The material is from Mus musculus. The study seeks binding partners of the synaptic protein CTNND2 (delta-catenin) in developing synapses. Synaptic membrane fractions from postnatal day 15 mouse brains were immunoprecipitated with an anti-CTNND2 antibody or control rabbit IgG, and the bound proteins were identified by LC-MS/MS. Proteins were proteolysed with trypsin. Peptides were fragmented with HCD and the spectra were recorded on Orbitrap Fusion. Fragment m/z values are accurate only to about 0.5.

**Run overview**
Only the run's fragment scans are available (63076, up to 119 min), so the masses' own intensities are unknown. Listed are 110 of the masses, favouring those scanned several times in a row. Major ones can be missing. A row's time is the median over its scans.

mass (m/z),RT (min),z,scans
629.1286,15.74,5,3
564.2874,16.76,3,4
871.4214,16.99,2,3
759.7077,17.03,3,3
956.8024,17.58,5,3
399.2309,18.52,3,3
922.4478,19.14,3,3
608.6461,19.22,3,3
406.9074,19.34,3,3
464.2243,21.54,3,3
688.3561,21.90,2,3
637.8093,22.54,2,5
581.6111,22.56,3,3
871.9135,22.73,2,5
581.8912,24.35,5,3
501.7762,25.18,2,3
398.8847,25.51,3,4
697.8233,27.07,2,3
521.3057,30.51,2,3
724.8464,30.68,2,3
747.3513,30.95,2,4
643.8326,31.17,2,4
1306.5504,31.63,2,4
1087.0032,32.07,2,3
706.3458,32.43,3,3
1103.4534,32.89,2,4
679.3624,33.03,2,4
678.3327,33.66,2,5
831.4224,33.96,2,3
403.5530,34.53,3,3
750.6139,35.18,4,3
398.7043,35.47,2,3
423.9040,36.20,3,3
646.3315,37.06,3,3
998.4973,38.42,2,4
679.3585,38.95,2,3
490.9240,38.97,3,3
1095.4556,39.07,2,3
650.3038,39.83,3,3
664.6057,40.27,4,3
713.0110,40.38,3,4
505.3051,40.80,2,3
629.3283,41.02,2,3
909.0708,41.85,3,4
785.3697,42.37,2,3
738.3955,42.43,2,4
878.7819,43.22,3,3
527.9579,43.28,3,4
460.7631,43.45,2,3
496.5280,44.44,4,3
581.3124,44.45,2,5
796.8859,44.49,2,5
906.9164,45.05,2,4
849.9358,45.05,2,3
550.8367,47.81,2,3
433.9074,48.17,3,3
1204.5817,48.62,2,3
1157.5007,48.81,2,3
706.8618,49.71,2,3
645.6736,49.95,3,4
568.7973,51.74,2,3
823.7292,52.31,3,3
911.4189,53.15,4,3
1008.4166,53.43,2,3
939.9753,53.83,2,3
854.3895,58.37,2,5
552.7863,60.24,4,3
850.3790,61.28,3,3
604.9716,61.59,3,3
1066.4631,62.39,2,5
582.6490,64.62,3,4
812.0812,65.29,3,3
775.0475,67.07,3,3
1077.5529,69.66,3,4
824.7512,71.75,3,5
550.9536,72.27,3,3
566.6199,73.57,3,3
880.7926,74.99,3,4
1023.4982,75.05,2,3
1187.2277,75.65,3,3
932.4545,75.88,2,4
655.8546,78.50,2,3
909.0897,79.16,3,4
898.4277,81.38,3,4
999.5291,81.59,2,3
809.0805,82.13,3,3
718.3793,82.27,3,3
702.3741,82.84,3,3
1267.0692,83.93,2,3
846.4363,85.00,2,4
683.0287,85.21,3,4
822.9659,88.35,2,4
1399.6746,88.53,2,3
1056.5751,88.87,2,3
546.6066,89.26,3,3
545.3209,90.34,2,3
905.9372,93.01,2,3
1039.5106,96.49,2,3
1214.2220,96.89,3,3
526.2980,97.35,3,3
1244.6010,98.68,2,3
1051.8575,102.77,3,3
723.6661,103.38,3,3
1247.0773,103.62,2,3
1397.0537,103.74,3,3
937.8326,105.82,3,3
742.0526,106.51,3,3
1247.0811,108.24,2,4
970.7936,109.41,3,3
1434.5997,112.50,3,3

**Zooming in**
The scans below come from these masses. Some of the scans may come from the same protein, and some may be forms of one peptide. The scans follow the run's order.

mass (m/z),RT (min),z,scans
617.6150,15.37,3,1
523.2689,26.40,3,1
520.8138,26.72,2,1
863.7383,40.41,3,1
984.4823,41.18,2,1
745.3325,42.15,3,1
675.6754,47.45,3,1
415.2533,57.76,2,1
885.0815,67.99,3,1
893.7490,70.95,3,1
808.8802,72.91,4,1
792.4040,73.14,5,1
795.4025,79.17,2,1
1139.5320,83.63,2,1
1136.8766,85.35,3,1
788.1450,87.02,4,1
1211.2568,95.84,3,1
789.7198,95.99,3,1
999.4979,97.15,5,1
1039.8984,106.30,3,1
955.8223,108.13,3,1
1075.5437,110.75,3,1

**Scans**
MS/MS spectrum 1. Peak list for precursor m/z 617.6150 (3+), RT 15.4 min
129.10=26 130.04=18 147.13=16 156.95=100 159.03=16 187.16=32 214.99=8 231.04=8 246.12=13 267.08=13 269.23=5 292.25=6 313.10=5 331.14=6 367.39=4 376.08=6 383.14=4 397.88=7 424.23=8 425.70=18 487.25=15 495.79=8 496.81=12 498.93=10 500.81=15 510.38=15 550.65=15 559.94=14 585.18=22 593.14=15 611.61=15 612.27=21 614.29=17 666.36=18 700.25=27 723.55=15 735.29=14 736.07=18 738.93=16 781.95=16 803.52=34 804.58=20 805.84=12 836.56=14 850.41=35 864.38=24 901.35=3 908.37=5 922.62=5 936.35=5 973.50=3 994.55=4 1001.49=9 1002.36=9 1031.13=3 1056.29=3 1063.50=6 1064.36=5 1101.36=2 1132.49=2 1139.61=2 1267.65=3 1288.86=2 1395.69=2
Interpreted peaks: [(129.10, "y1-H2O"), (147.13, "y1"), (246.12, "y2"), (425.70, "y7++"), (593.14, "b10++"), (611.61, "precursor-H2O+++"), (666.36, "y5"), (735.29, "b6"), (738.93, "b12++"), (803.52, "b13++"), (850.41, "y7"), (864.38, "b7"), (1001.49, "b8")]
Best hit: NGRYEDEHPSYQEVK
ID confidence: almost certain, 99%
Could also be: none close
Protein: Leucine-rich repeat-containing protein 7 (Lrrc7, Q80TE7)

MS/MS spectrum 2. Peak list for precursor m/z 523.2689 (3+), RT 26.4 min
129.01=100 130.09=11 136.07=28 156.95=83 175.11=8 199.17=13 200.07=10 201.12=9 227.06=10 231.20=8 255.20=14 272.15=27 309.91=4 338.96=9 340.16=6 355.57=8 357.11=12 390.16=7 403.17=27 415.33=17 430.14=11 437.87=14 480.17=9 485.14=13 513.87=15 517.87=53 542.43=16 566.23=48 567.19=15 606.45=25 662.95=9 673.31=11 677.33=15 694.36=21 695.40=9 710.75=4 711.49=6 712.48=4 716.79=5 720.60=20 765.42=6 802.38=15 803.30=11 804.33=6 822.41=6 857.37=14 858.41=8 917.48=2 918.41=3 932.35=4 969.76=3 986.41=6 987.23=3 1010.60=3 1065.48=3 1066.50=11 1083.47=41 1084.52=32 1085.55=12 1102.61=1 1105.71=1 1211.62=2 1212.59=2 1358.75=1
Interpreted peaks: [(136.07, "imm. Y"), (156.95, "y1-H2O"), (175.11, "y1"), (227.06, "b2-NH3"), (255.20, "y2-NH3"), (272.15, "y2"), (357.11, "b3"), (403.17, "y3"), (437.87, "b7++"), (542.43, "y8++"), (566.23, "y4"), (567.19, "y4 M+1"), (606.45, "y9++"), (662.95, "y10++"), (677.33, "y5-NH3"), (694.36, "y5"), (695.40, "y5 M+1"), (720.60, "y11++"), (857.37, "y6"), (858.41, "y6 M+1"), (986.41, "y7"), (987.23, "y7 M+1"), (1065.48, "y8-H2O"), (1083.47, "y8"), (1084.52, "y8 M+1"), (1211.62, "y9")]
Best hit: KDIKPEYQYMPR
ID confidence: almost certain, 99%
Could also be: none close
Protein: Cadherin-11 (Cdh11, P55288)

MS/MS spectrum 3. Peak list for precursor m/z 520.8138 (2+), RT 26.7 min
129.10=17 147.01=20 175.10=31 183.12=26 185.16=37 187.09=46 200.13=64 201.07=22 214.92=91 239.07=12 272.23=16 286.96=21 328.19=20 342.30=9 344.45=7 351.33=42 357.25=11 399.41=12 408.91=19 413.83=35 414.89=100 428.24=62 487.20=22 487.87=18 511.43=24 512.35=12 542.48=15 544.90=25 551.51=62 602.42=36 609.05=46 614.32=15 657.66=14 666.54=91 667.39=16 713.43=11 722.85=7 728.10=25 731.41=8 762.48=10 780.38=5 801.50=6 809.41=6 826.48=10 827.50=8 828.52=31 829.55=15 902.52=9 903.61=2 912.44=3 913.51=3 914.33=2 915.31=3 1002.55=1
Interpreted peaks: [(175.10, "y1"), (187.09, "a2"), (214.92, "b2"), (272.23, "y4++"), (328.19, "b3"), (357.25, "y6++"), (413.83, "y7++"), (428.24, "y3"), (614.32, "y5"), (713.43, "y6"), (809.41, "y7-NH3"), (826.48, "y7")]
Best hit: TLLVADPRR
ID confidence: more likely than not, 80%
Could also be: none close
Protein: Small ribosomal subunit protein uS9 (Rps16, P14131), if the peptide is right

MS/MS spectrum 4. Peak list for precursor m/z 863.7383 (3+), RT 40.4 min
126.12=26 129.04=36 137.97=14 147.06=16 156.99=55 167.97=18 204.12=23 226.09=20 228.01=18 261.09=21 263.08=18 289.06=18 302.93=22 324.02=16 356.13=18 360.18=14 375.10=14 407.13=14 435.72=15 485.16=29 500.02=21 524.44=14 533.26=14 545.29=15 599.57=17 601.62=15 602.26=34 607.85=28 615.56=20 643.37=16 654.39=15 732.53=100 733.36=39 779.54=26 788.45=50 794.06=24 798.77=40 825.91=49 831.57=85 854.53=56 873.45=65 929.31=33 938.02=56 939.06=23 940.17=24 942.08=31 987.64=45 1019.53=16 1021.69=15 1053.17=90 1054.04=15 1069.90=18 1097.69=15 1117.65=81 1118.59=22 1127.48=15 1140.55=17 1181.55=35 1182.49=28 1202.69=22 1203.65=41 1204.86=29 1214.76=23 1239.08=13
Interpreted peaks: [(129.04, "y1-H2O"), (147.06, "y1"), (228.01, "b2"), (356.13, "b3"), (435.72, "y6++"), (485.16, "b4"), (500.02, "y7++"), (545.29, "b10++"), (607.85, "y9++"), (779.54, "y13++"), (788.45, "y20+++"), (873.45, "y15++"), (938.02, "y16++"), (942.08, "b17++"), (987.64, "y17++"), (1053.17, "y18++"), (1117.65, "y19++"), (1127.48, "y8"), (1181.55, "y20++"), (1214.76, "y9")]
Best hit: LNKEMVEGMGGTQSEQYQEFRK
ID confidence: almost certain, 99%
Could also be: none close
Protein: Phosphatidylinositol 3-kinase catalytic subunit type 3 (Pik3c3, Q6PF93)

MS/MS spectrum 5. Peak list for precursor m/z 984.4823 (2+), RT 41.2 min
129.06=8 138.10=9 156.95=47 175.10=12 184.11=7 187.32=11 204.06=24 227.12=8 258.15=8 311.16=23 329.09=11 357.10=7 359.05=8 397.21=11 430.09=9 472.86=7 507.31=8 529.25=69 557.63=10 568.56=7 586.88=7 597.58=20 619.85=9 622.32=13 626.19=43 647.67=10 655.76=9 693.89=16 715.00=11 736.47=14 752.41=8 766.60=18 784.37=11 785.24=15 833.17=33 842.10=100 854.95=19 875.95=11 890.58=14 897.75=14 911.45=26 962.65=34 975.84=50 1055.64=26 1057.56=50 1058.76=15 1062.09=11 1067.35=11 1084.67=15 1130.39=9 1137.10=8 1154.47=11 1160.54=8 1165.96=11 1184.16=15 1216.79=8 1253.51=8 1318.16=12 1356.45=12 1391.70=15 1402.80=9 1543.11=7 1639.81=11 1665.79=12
Interpreted peaks: [(156.95, "y1-H2O"), (175.10, "y1"), (258.15, "a2"), (311.16, "y3-H2O"), (329.09, "y3"), (430.09, "y4"), (529.25, "y10++"), (586.88, "y11++"), (622.32, "y12++"), (736.47, "y14++"), (766.60, "y7-H2O"), (784.37, "y7"), (833.17, "y16-H2O++"), (842.10, "y16++"), (911.45, "b8"), (975.84, "precursor-H2O++"), (1055.64, "b10"), (1057.56, "y10"), (1058.76, "y10 M+1"), (1253.51, "a12"), (1639.81, "b15"), (1665.79, "y16-NH3")]
Best hit: VWPNVEADGSEPTRTPGR
ID confidence: almost certain, 99%
Could also be: none close
Protein: Phosphatidylinositol 3-kinase catalytic subunit type 3 (Pik3c3, Q6PF93)

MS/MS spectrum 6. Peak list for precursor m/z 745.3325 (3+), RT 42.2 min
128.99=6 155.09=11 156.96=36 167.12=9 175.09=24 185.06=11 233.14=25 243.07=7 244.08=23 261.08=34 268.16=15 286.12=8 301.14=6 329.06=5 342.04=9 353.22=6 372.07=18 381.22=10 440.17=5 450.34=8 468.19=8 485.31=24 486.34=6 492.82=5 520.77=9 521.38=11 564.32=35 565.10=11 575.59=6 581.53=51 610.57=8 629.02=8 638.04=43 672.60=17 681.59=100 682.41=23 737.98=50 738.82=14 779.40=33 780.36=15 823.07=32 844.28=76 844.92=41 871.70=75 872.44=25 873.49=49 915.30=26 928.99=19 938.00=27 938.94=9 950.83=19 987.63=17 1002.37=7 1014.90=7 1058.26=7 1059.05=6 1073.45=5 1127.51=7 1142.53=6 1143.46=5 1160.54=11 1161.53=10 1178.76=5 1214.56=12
Compared with scan 4, the neutral mass is about 355.22 Da lighter. Shared peaks include scan 4's y8, y9, y13++, y15++, y16++ and y17++.
Interpreted peaks: [(128.99, "y1-H2O"), (233.14, "a2"), (243.07, "b2-H2O"), (261.08, "b2"), (286.12, "y2-NH3"), (342.04, "b3-H2O"), (450.34, "y3"), (564.32, "y8++"), (779.40, "y13++"), (844.92, "y14++"), (873.49, "y15++"), (928.99, "y16-H2O++"), (938.00, "y16++"), (987.63, "y17++"), (1002.37, "b10-H2O"), (1127.51, "y8"), (1214.56, "y9")]
Best hit: EMVEGMGGTQSEQYQEFRK
ID confidence: highly likely, 90%
Could also be: none close
Protein: Phosphatidylinositol 3-kinase catalytic subunit type 3 (Pik3c3, Q6PF93)

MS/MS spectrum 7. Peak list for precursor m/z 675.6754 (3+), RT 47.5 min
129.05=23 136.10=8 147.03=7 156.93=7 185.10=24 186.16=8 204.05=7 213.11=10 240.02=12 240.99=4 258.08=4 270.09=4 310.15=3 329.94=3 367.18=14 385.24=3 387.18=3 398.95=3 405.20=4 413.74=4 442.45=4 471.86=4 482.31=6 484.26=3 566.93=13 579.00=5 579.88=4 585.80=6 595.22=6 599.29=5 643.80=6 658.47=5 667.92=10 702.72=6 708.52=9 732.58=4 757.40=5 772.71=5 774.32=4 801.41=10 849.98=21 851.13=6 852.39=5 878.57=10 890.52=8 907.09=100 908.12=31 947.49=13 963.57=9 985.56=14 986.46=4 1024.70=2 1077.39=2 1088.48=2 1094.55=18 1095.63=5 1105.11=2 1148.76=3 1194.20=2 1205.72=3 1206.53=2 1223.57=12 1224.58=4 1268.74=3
Interpreted peaks: [(185.10, "a2"), (213.11, "b2"), (270.09, "b3"), (566.93, "y15+++"), (643.80, "y11++"), (708.52, "y12++"), (801.41, "y14++"), (849.98, "y15++"), (878.57, "y16++"), (907.09, "y17++"), (963.57, "y18++")]
Best hit: VLGGPGEEEGIRQPWASSR
ID confidence: almost certain, 99%
Could also be: none close
Protein: Nck-associated protein 5-like (Nckap5l, Q6GQX2)

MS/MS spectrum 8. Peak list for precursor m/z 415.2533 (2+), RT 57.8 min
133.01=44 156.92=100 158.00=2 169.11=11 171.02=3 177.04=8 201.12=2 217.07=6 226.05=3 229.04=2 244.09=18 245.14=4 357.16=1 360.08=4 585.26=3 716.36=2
Interpreted peaks: [(156.92, "y1-H2O"), (226.05, "b2-H2O"), (244.09, "b2"), (357.16, "b3"), (360.08, "y3")]
Best hit: RSILANR
ID confidence: highly likely, 90%
Could also be: none close
Protein: Organic solute transporter subunit beta (Slc51b, Q80WK2)

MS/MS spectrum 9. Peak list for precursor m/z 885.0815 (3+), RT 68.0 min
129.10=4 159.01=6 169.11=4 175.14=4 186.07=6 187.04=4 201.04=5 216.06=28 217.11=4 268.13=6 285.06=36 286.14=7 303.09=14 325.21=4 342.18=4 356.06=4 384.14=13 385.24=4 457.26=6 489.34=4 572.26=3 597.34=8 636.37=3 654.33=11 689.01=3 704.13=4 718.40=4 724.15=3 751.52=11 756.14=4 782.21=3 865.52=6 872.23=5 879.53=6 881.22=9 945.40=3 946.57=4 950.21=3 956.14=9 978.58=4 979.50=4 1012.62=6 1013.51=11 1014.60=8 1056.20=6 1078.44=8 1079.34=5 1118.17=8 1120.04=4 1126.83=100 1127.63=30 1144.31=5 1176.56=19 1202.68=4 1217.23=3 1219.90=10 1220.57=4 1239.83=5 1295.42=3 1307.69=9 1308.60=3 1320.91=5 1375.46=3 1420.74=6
Interpreted peaks: [(129.10, "y1-H2O"), (216.06, "b2"), (285.06, "b3-H2O"), (303.09, "b3"), (384.14, "b4-H2O"), (597.34, "y5"), (636.37, "y6-H2O"), (654.33, "y6"), (751.52, "y20+++"), (945.40, "a9"), (956.14, "y17++"), (1012.62, "y18++"), (1013.51, "y10"), (1014.60, "y10 M+1"), (1078.44, "y19++"), (1126.83, "y20++"), (1176.56, "y11"), (1219.90, "y22++"), (1307.69, "y12"), (1308.60, "y12 M+1"), (1420.74, "y13")]
Best hit: SQSVPMLDDEMLMYGSSKGPPQQK
ID confidence: almost certain, 99%
Could also be: none close
Protein: Leucine-rich repeat-containing protein 7 (Lrrc7, Q80TE7)

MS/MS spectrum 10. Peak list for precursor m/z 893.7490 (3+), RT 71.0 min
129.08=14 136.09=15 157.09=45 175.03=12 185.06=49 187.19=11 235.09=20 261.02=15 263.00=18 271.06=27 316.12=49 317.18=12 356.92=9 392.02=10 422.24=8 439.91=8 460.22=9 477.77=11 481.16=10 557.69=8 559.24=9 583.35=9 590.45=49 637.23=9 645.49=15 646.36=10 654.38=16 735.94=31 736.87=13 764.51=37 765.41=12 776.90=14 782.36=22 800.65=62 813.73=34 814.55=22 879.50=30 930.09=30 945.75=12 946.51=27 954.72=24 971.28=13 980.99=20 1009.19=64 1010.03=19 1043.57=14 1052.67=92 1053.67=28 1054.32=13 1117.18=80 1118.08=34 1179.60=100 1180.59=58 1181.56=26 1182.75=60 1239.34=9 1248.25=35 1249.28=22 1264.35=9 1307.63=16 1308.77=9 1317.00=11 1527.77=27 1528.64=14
Interpreted peaks: [(136.09, "imm. Y"), (157.09, "a2 or y1-H2O"), (175.03, "y1"), (185.06, "b2"), (235.09, "y3++"), (316.12, "b3"), (392.02, "y6++"), (477.77, "y8++"), (583.35, "y4"), (590.45, "y10++"), (637.23, "y5-NH3"), (654.38, "y5"), (735.94, "y12++"), (764.51, "y13++"), (782.36, "y6"), (813.73, "y14++"), (879.50, "y15++"), (930.09, "y16++"), (954.72, "y8"), (1009.19, "y18++"), (1043.57, "y19-H2O++"), (1052.67, "y19++"), (1117.18, "y20++"), (1179.60, "y10"), (1180.59, "y10 M+1"), (1182.75, "y21++"), (1248.25, "y22++"), (1307.63, "y11"), (1308.77, "y11 M+1"), (1527.77, "y13"), (1528.64, "y13 M+1")]
Best hit: ALMMESGTTMVGYQPQGDKANFFR
ID confidence: almost certain, 99%
Could also be: none close
Protein: Glutamate decarboxylase 1 (Gad1, P48318)

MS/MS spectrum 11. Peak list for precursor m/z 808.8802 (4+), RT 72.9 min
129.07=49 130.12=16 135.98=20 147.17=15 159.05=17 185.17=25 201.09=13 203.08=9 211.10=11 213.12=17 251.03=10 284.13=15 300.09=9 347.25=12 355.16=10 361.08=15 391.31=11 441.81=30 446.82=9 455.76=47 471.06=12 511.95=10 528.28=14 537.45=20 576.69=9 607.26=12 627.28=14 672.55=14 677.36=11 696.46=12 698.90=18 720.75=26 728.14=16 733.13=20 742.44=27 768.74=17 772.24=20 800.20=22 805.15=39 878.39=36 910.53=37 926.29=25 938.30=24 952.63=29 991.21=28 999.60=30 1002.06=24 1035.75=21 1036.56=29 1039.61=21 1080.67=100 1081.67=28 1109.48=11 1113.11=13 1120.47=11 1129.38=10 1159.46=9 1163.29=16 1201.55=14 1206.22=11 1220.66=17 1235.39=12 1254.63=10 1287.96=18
Interpreted peaks: [(129.07, "y1-H2O"), (135.98, "imm. Y"), (147.17, "y1"), (347.25, "y3"), (455.76, "b8++"), (607.26, "y5"), (627.28, "y11++"), (720.75, "y19+++"), (772.24, "b13++"), (926.29, "b16++"), (938.30, "y8"), (1080.67, "y19++"), (1120.47, "y10-H2O"), (1235.39, "y11-H2O")]
Best hit: KTLVLDCHYPEDEIGHEDEAESDIFSIK
ID confidence: almost certain, 99%
Could also be: none close
Protein: Complement component 1 Q subcomponent-binding protein, mitochondrial (C1qbp, Q8R5L1)

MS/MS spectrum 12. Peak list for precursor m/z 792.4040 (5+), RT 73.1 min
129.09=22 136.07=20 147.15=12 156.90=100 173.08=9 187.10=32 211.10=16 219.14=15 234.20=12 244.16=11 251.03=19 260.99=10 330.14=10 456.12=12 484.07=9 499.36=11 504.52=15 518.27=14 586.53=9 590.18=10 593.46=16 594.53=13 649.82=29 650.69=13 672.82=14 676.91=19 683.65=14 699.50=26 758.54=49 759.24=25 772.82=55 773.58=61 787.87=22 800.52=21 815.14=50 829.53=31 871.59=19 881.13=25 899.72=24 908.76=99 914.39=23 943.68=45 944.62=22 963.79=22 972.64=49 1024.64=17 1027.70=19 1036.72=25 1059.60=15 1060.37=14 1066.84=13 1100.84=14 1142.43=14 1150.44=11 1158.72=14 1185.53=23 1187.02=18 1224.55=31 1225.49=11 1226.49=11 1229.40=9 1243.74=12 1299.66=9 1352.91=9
Interpreted peaks: [(129.09, "y1-H2O"), (136.07, "imm. Y"), (147.15, "y1"), (251.03, "b2"), (456.12, "y4"), (499.36, "b10++"), (593.46, "y11++"), (649.82, "y12++"), (676.91, "b13++"), (699.50, "y13++"), (758.54, "b14++"), (772.82, "y14++"), (815.14, "b15++ or y24+++"), (829.53, "y15++"), (871.59, "b16++"), (908.76, "y17++"), (943.68, "b18++"), (963.79, "b28+++ or y19-H2O++"), (972.64, "y19++"), (1027.70, "b20-H2O++"), (1036.72, "b20++"), (1100.84, "b22++ or y22-NH3++"), (1185.53, "y11"), (1224.55, "b12"), (1225.49, "b12 M+1")]
Best hit: LHSDIDSGDGNIKYILSGEGAGTIFVIDDKSGNIHATK
ID confidence: almost certain, 99%
Could also be: none close
Protein: Cadherin-11 (Cdh11, P55288)

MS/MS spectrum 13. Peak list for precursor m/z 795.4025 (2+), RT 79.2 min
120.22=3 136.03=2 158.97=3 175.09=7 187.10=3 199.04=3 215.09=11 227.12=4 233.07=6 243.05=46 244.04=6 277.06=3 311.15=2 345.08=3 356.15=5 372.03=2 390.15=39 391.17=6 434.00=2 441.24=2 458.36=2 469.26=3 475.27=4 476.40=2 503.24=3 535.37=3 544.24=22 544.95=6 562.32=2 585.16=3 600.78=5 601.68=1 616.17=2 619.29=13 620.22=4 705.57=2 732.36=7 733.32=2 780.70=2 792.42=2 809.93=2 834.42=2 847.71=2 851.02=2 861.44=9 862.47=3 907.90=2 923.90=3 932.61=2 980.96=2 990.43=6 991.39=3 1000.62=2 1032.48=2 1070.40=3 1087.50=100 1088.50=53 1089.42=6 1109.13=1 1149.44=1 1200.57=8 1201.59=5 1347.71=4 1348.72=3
Interpreted peaks: [(175.09, "y1"), (215.09, "a2"), (243.05, "b2"), (390.15, "b3"), (391.17, "b3 M+1"), (475.27, "a4"), (503.24, "b4"), (544.24, "y4-H2O or y9++"), (562.32, "y4"), (600.78, "y10++"), (619.29, "y5"), (620.22, "y5 M+1"), (732.36, "y6"), (733.32, "y6 M+1"), (861.44, "y7"), (862.47, "y7 M+1"), (990.43, "y8"), (991.39, "y8 M+1"), (1070.40, "y9-NH3"), (1087.50, "y9"), (1088.50, "y9 M+1"), (1200.57, "y10"), (1201.59, "y10 M+1"), (1347.71, "y11"), (1348.72, "y11 M+1")]
Best hit: LEFLPEEIGQMQR
ID confidence: almost certain, 99%
Could also be: none close
Protein: Leucine-rich repeat-containing protein 7 (Lrrc7, Q80TE7)

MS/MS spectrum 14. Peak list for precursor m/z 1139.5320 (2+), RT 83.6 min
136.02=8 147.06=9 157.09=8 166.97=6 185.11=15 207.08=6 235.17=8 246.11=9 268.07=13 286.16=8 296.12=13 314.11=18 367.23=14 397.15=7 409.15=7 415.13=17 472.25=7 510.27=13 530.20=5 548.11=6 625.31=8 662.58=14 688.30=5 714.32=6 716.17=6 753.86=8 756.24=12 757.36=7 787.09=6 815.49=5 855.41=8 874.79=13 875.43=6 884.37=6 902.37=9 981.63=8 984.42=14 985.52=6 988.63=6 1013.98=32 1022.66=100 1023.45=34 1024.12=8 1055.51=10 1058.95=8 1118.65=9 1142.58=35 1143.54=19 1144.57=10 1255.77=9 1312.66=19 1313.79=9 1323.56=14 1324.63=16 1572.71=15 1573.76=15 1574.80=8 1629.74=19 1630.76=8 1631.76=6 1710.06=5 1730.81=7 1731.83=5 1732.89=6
Interpreted peaks: [(147.06, "y1"), (207.08, "a2"), (235.17, "b2"), (246.11, "y2"), (314.11, "b3-H2O"), (409.15, "y3"), (510.27, "y4"), (530.20, "b5-H2O"), (548.11, "b5"), (625.31, "y5"), (688.30, "b7-H2O"), (756.24, "y6"), (757.36, "y6 M+1"), (787.09, "y14++"), (815.49, "y15++"), (855.41, "y7"), (984.42, "y8"), (985.52, "y8 M+1"), (1022.66, "y19++"), (1055.51, "y9"), (1142.58, "y10"), (1143.54, "y10 M+1"), (1255.77, "y11"), (1312.66, "y12"), (1313.79, "y12 M+1"), (1572.71, "y14"), (1573.76, "y14 M+1"), (1629.74, "y15"), (1630.76, "y15 M+1"), (1730.81, "y16"), (1731.83, "y16 M+1")]
Best hit: YAPSETGPYGISAEVMDTYVK
ID confidence: almost certain, 99%
Could also be: none close
Protein: Phosphatidylinositol 3-kinase catalytic subunit type 3 (Pik3c3, Q6PF93)

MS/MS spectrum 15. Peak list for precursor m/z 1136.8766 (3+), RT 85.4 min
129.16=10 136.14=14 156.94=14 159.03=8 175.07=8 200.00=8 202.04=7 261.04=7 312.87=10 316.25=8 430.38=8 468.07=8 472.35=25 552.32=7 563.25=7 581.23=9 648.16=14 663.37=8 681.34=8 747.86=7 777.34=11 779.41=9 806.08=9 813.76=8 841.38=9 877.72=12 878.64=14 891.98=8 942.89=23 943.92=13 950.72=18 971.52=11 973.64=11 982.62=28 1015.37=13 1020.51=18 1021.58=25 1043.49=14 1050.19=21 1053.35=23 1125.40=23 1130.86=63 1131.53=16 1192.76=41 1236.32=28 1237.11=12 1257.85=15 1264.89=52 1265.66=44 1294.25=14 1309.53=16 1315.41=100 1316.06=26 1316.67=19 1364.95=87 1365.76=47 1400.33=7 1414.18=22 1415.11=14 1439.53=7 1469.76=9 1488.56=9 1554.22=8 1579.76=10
Interpreted peaks: [(136.14, "imm. Y"), (175.07, "y1"), (472.35, "y4"), (563.25, "b5-H2O"), (581.23, "b5"), (663.37, "b6-NH3"), (777.34, "y12++"), (779.41, "b7"), (878.64, "y14++"), (942.89, "y15++"), (1015.37, "y27+++"), (1050.19, "y17++"), (1053.35, "y28+++ or a11"), (1130.86, "precursor-H2O+++"), (1192.76, "y20++"), (1236.32, "y21++"), (1264.89, "y22++"), (1309.53, "b13"), (1315.41, "y23++"), (1364.95, "y24++"), (1414.18, "y25++"), (1469.76, "y26-H2O++"), (1579.76, "y28++")]
Best hit: YSNSEVVTGSGLDSQKSDEEYRELFDLALR at M+1
ID confidence: highly likely, 85%
Could also be: none close
Protein: Cytoplasmic FMR1-interacting protein 2 (Cyfip2, Q5SQX6)

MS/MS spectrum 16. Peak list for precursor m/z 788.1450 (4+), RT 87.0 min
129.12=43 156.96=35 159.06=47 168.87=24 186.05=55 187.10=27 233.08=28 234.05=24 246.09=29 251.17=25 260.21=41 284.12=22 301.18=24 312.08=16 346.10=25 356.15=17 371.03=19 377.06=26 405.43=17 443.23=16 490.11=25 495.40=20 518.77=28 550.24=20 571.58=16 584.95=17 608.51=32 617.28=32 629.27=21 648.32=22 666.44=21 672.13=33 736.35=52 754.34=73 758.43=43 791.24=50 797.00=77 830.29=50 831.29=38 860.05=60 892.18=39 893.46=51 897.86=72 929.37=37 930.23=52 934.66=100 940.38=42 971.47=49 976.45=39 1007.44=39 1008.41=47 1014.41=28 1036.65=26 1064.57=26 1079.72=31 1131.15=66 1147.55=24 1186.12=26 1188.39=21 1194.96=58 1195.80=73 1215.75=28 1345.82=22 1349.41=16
Compared with scan 12, this peptide measures about 808.43 Da lighter. Recurring here: that scan's b2, b14++ and b20++. Shifted by that mass: that scan's y11 to 377.06 (y3 here).
Interpreted peaks: [(129.12, "y1-H2O"), (233.08, "b2-H2O"), (251.17, "b2"), (377.06, "y3"), (490.11, "y4"), (736.35, "y6"), (758.43, "b14++"), (940.38, "b9"), (1007.44, "y9"), (1008.41, "b19++"), (1036.65, "b20++"), (1349.41, "y26++")]
Best hit: LHSDIDSGDGNIKYILSGEGAGTIFVIDDK
ID confidence: highly likely, 90%
Could also be: none close
Protein: Cadherin-11 (Cdh11, P55288)

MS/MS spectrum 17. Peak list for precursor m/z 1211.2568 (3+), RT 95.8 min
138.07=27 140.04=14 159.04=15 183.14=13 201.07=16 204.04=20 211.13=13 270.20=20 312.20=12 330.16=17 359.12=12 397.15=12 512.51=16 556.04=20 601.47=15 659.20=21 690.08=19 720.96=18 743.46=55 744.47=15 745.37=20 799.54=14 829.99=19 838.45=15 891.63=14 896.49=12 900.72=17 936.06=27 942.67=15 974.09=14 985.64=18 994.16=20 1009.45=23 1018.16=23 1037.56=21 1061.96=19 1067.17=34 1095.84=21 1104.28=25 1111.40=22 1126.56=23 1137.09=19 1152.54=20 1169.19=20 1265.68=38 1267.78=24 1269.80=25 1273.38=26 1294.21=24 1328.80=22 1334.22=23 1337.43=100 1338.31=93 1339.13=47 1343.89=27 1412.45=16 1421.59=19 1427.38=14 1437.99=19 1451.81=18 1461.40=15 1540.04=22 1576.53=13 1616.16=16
Interpreted peaks: no assignments
Best hit: unidentified

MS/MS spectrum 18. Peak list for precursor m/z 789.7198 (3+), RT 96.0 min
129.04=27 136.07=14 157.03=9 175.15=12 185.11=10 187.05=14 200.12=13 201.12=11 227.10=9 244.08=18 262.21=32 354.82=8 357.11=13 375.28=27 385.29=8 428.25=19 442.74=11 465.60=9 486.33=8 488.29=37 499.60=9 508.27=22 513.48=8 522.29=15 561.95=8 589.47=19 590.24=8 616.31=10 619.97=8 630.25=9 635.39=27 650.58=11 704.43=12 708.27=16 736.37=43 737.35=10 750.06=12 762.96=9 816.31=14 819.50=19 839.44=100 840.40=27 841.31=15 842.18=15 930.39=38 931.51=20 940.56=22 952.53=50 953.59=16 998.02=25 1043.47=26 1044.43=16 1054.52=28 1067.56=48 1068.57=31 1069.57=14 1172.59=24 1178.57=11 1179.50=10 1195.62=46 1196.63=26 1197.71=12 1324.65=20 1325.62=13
Interpreted peaks: [(175.15, "y1"), (200.12, "b2"), (262.21, "y2"), (375.28, "y3"), (428.25, "b4"), (488.29, "y4"), (513.48, "b10-H2O++"), (522.29, "b10++"), (589.47, "y10-H2O++"), (630.25, "b6"), (635.39, "y5"), (708.27, "b13++"), (736.37, "y6"), (737.35, "y6 M+1"), (816.31, "b8 or b15++"), (839.44, "y7"), (840.40, "y7 M+1"), (930.39, "b9"), (931.51, "b9 M+1"), (940.56, "b17++"), (952.53, "y8"), (953.59, "y8 M+1"), (1043.47, "b10"), (1044.43, "b10 M+1"), (1067.56, "y9"), (1068.57, "y9 M+1"), (1172.59, "b11"), (1178.57, "y10-NH3"), (1179.50, "y10-NH3 M+1"), (1195.62, "y10"), (1196.63, "y10 M+1"), (1324.65, "y11"), (1325.62, "y11 M+1")]
Best hit: AKEVSDGENLEQDLCTFLISR
ID confidence: almost certain, 99%
Could also be: none close
Protein: Phosphatidylinositol 3-kinase catalytic subunit type 3 (Pik3c3, Q6PF93)

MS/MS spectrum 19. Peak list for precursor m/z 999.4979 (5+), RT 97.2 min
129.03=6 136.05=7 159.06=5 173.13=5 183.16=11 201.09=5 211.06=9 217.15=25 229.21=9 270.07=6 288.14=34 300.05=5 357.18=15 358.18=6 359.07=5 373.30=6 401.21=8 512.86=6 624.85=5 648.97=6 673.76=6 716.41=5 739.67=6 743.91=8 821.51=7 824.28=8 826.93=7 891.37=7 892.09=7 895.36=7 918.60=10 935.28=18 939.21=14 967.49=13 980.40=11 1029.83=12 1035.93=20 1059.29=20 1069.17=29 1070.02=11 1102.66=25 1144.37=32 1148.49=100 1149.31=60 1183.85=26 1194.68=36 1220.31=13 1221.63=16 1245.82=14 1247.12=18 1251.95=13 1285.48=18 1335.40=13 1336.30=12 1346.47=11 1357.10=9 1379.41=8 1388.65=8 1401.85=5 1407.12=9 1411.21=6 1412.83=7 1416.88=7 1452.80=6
Interpreted peaks: no assignments
Best hit: unassigned

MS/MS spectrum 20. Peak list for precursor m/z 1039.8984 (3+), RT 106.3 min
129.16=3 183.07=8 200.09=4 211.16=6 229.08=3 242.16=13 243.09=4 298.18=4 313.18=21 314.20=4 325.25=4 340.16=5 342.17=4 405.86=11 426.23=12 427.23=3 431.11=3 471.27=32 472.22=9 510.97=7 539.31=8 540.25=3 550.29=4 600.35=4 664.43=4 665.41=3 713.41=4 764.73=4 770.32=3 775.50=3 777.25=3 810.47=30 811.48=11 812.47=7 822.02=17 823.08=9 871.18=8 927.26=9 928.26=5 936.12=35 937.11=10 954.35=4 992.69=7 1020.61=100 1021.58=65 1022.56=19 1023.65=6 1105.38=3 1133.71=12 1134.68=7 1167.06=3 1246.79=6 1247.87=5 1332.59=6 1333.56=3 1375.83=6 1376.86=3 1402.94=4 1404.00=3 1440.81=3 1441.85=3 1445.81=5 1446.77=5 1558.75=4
Interpreted peaks: [(129.16, "y1-H2O"), (229.08, "y2-NH3"), (242.16, "b2"), (313.18, "b3"), (405.86, "y7++"), (426.23, "b4"), (427.23, "b4 M+1"), (471.27, "y4"), (472.22, "y4 M+1"), (510.97, "y9++"), (539.31, "b5"), (540.25, "b5 M+1"), (600.35, "y5"), (664.43, "b12++"), (713.41, "y6"), (810.47, "y7"), (811.48, "y7 M+1"), (822.02, "b15++"), (927.26, "b17-H2O++ or b17-NH3++"), (936.12, "b17++"), (954.35, "b9"), (992.69, "b18++"), (1020.61, "y9"), (1021.58, "y9 M+1"), (1133.71, "y10"), (1134.68, "y10 M+1"), (1246.79, "y11"), (1247.87, "y11 M+1"), (1375.83, "y12"), (1376.86, "y12 M+1"), (1402.94, "y25++"), (1440.81, "b13"), (1441.85, "b13 M+1")]
Best hit: LQALLGDNEKMNLSDVELIPLPLEPQVK at M+1
ID confidence: more likely than not, 80%
Could also be: none close
Protein: Phosphatidylinositol 3-kinase catalytic subunit type 3 (Pik3c3, Q6PF93), if the peptide is right

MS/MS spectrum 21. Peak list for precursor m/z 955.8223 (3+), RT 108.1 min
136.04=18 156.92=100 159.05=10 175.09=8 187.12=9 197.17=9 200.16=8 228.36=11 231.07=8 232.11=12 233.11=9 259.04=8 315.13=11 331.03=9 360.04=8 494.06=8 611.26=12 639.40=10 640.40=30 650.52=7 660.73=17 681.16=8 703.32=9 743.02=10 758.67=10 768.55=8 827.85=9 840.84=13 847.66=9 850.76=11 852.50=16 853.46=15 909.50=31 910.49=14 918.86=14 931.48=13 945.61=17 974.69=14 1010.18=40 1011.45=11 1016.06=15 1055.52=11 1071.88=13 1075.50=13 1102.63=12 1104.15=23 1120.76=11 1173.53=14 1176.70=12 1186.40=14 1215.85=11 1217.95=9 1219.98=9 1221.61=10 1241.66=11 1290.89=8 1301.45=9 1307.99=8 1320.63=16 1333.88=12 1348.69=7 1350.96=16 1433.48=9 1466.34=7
Interpreted peaks: [(136.04, "imm. Y"), (159.05, "imm. W"), (175.09, "y1"), (197.17, "b2-NH3"), (232.11, "y2"), (611.26, "b9++"), (640.40, "y6"), (660.73, "b10++"), (852.50, "y8"), (909.50, "y9"), (910.49, "y9 M+1"), (1055.52, "b17++"), (1104.15, "b18-H2O++"), (1173.53, "y11"), (1221.61, "b9"), (1320.63, "b10")]
Best hit: RGWVWNQFFVIEEYTGPDPVLVGR at M+1
ID confidence: almost certain, 99%
Could also be: none close
Protein: Cadherin-11 (Cdh11, P55288)

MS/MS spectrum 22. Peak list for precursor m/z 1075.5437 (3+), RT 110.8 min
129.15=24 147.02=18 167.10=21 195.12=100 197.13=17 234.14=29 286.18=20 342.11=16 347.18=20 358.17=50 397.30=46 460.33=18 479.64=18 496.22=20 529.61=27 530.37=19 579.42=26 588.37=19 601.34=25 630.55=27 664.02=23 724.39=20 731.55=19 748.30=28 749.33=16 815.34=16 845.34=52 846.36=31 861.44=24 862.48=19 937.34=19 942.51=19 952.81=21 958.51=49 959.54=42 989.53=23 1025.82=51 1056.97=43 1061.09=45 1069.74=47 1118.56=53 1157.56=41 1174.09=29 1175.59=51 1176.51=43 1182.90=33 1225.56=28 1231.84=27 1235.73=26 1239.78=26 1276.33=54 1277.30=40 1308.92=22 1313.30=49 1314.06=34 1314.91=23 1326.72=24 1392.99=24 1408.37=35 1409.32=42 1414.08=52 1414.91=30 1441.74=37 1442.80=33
Interpreted peaks: [(129.15, "y1-H2O"), (147.02, "y1"), (167.10, "a2"), (195.12, "b2"), (286.18, "y2-NH3"), (342.11, "b3"), (579.42, "y4-H2O or b10-H2O++"), (588.37, "b10++"), (601.34, "b5"), (664.02, "y11++"), (748.30, "b6"), (749.33, "b6 M+1"), (861.44, "b7"), (989.53, "b8"), (1025.82, "y18++"), (1069.74, "precursor-H2O+++"), (1118.56, "y20++"), (1157.56, "b10-H2O"), (1175.59, "b10"), (1176.51, "b10 M+1"), (1182.90, "y21++"), (1225.56, "y10"), (1326.72, "y11"), (1441.74, "y12")]
Best hit: HGFMQFIQSVPVAEVLDTEGSIQNFFRK
ID confidence: almost certain, 99%
Could also be: none close
Protein: Phosphatidylinositol 3-kinase catalytic subunit type 3 (Pik3c3, Q6PF93)

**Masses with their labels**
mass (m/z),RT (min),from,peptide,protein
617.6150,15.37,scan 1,NGRYEDEHPSYQEVK,Lrrc7
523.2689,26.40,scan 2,KDIKPEYQYMPR,Cdh11
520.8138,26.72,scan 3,TLLVADPRR (uncertain),"Rps16, if the peptide is right"
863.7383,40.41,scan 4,LNKEMVEGMGGTQSEQYQEFRK,Pik3c3
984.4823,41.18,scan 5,VWPNVEADGSEPTRTPGR,Pik3c3
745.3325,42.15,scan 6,EMVEGMGGTQSEQYQEFRK,Pik3c3
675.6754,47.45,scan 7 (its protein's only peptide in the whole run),VLGGPGEEEGIRQPWASSR,Nckap5l (rests on one peptide)
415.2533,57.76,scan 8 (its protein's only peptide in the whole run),RSILANR,Slc51b (rests on one peptide)
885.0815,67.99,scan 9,SQSVPMLDDEMLMYGSSKGPPQQK,Lrrc7
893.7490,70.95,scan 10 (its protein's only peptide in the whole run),ALMMESGTTMVGYQPQGDKANFFR,Gad1 (rests on one peptide)
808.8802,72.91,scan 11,KTLVLDCHYPEDEIGHEDEAESDIFSIK,C1qbp
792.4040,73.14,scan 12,LHSDIDSGDGNIKYILSGEGAGTIFVIDDKSGNIHATK,Cdh11
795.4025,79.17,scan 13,LEFLPEEIGQMQR,Lrrc7
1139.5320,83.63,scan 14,YAPSETGPYGISAEVMDTYVK,Pik3c3
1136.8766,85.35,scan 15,YSNSEVVTGSGLDSQKSDEEYRELFDLALR at M+1,Cyfip2
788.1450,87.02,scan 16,LHSDIDSGDGNIKYILSGEGAGTIFVIDDK,Cdh11
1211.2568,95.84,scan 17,unknown,-
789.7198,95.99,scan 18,AKEVSDGENLEQDLCTFLISR,Pik3c3
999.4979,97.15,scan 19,unknown,-
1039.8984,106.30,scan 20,LQALLGDNEKMNLSDVELIPLPLEPQVK at M+1 (uncertain),"Pik3c3, if the peptide is right"
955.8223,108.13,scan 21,RGWVWNQFFVIEEYTGPDPVLVGR at M+1,Cdh11
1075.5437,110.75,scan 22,HGFMQFIQSVPVAEVLDTEGSIQNFFRK,Pik3c3

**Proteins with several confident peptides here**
- Scans 1, 9 and 13: 3 peptides of Leucine-rich repeat-containing protein 7 (Lrrc7, Q80TE7). These scans cover residues 357-369, 997-1020 and 1169-1183 of its 1490 residues.
- Scans 2, 12, 16 and 21: 4 peptides of Cadherin-11 (Cdh11, P55288). These scans cover residues 53-114 and 694-705 of its 796 residues.
- Scans 4, 5, 6, 14, 18 and 22: 6 peptides of Phosphatidylinositol 3-kinase catalytic subunit type 3 (Pik3c3, Q6PF93). These scans cover residues 145-162, 462-482, 679-727 and 779-800 of its 887 residues. Scan 20 may belong here too.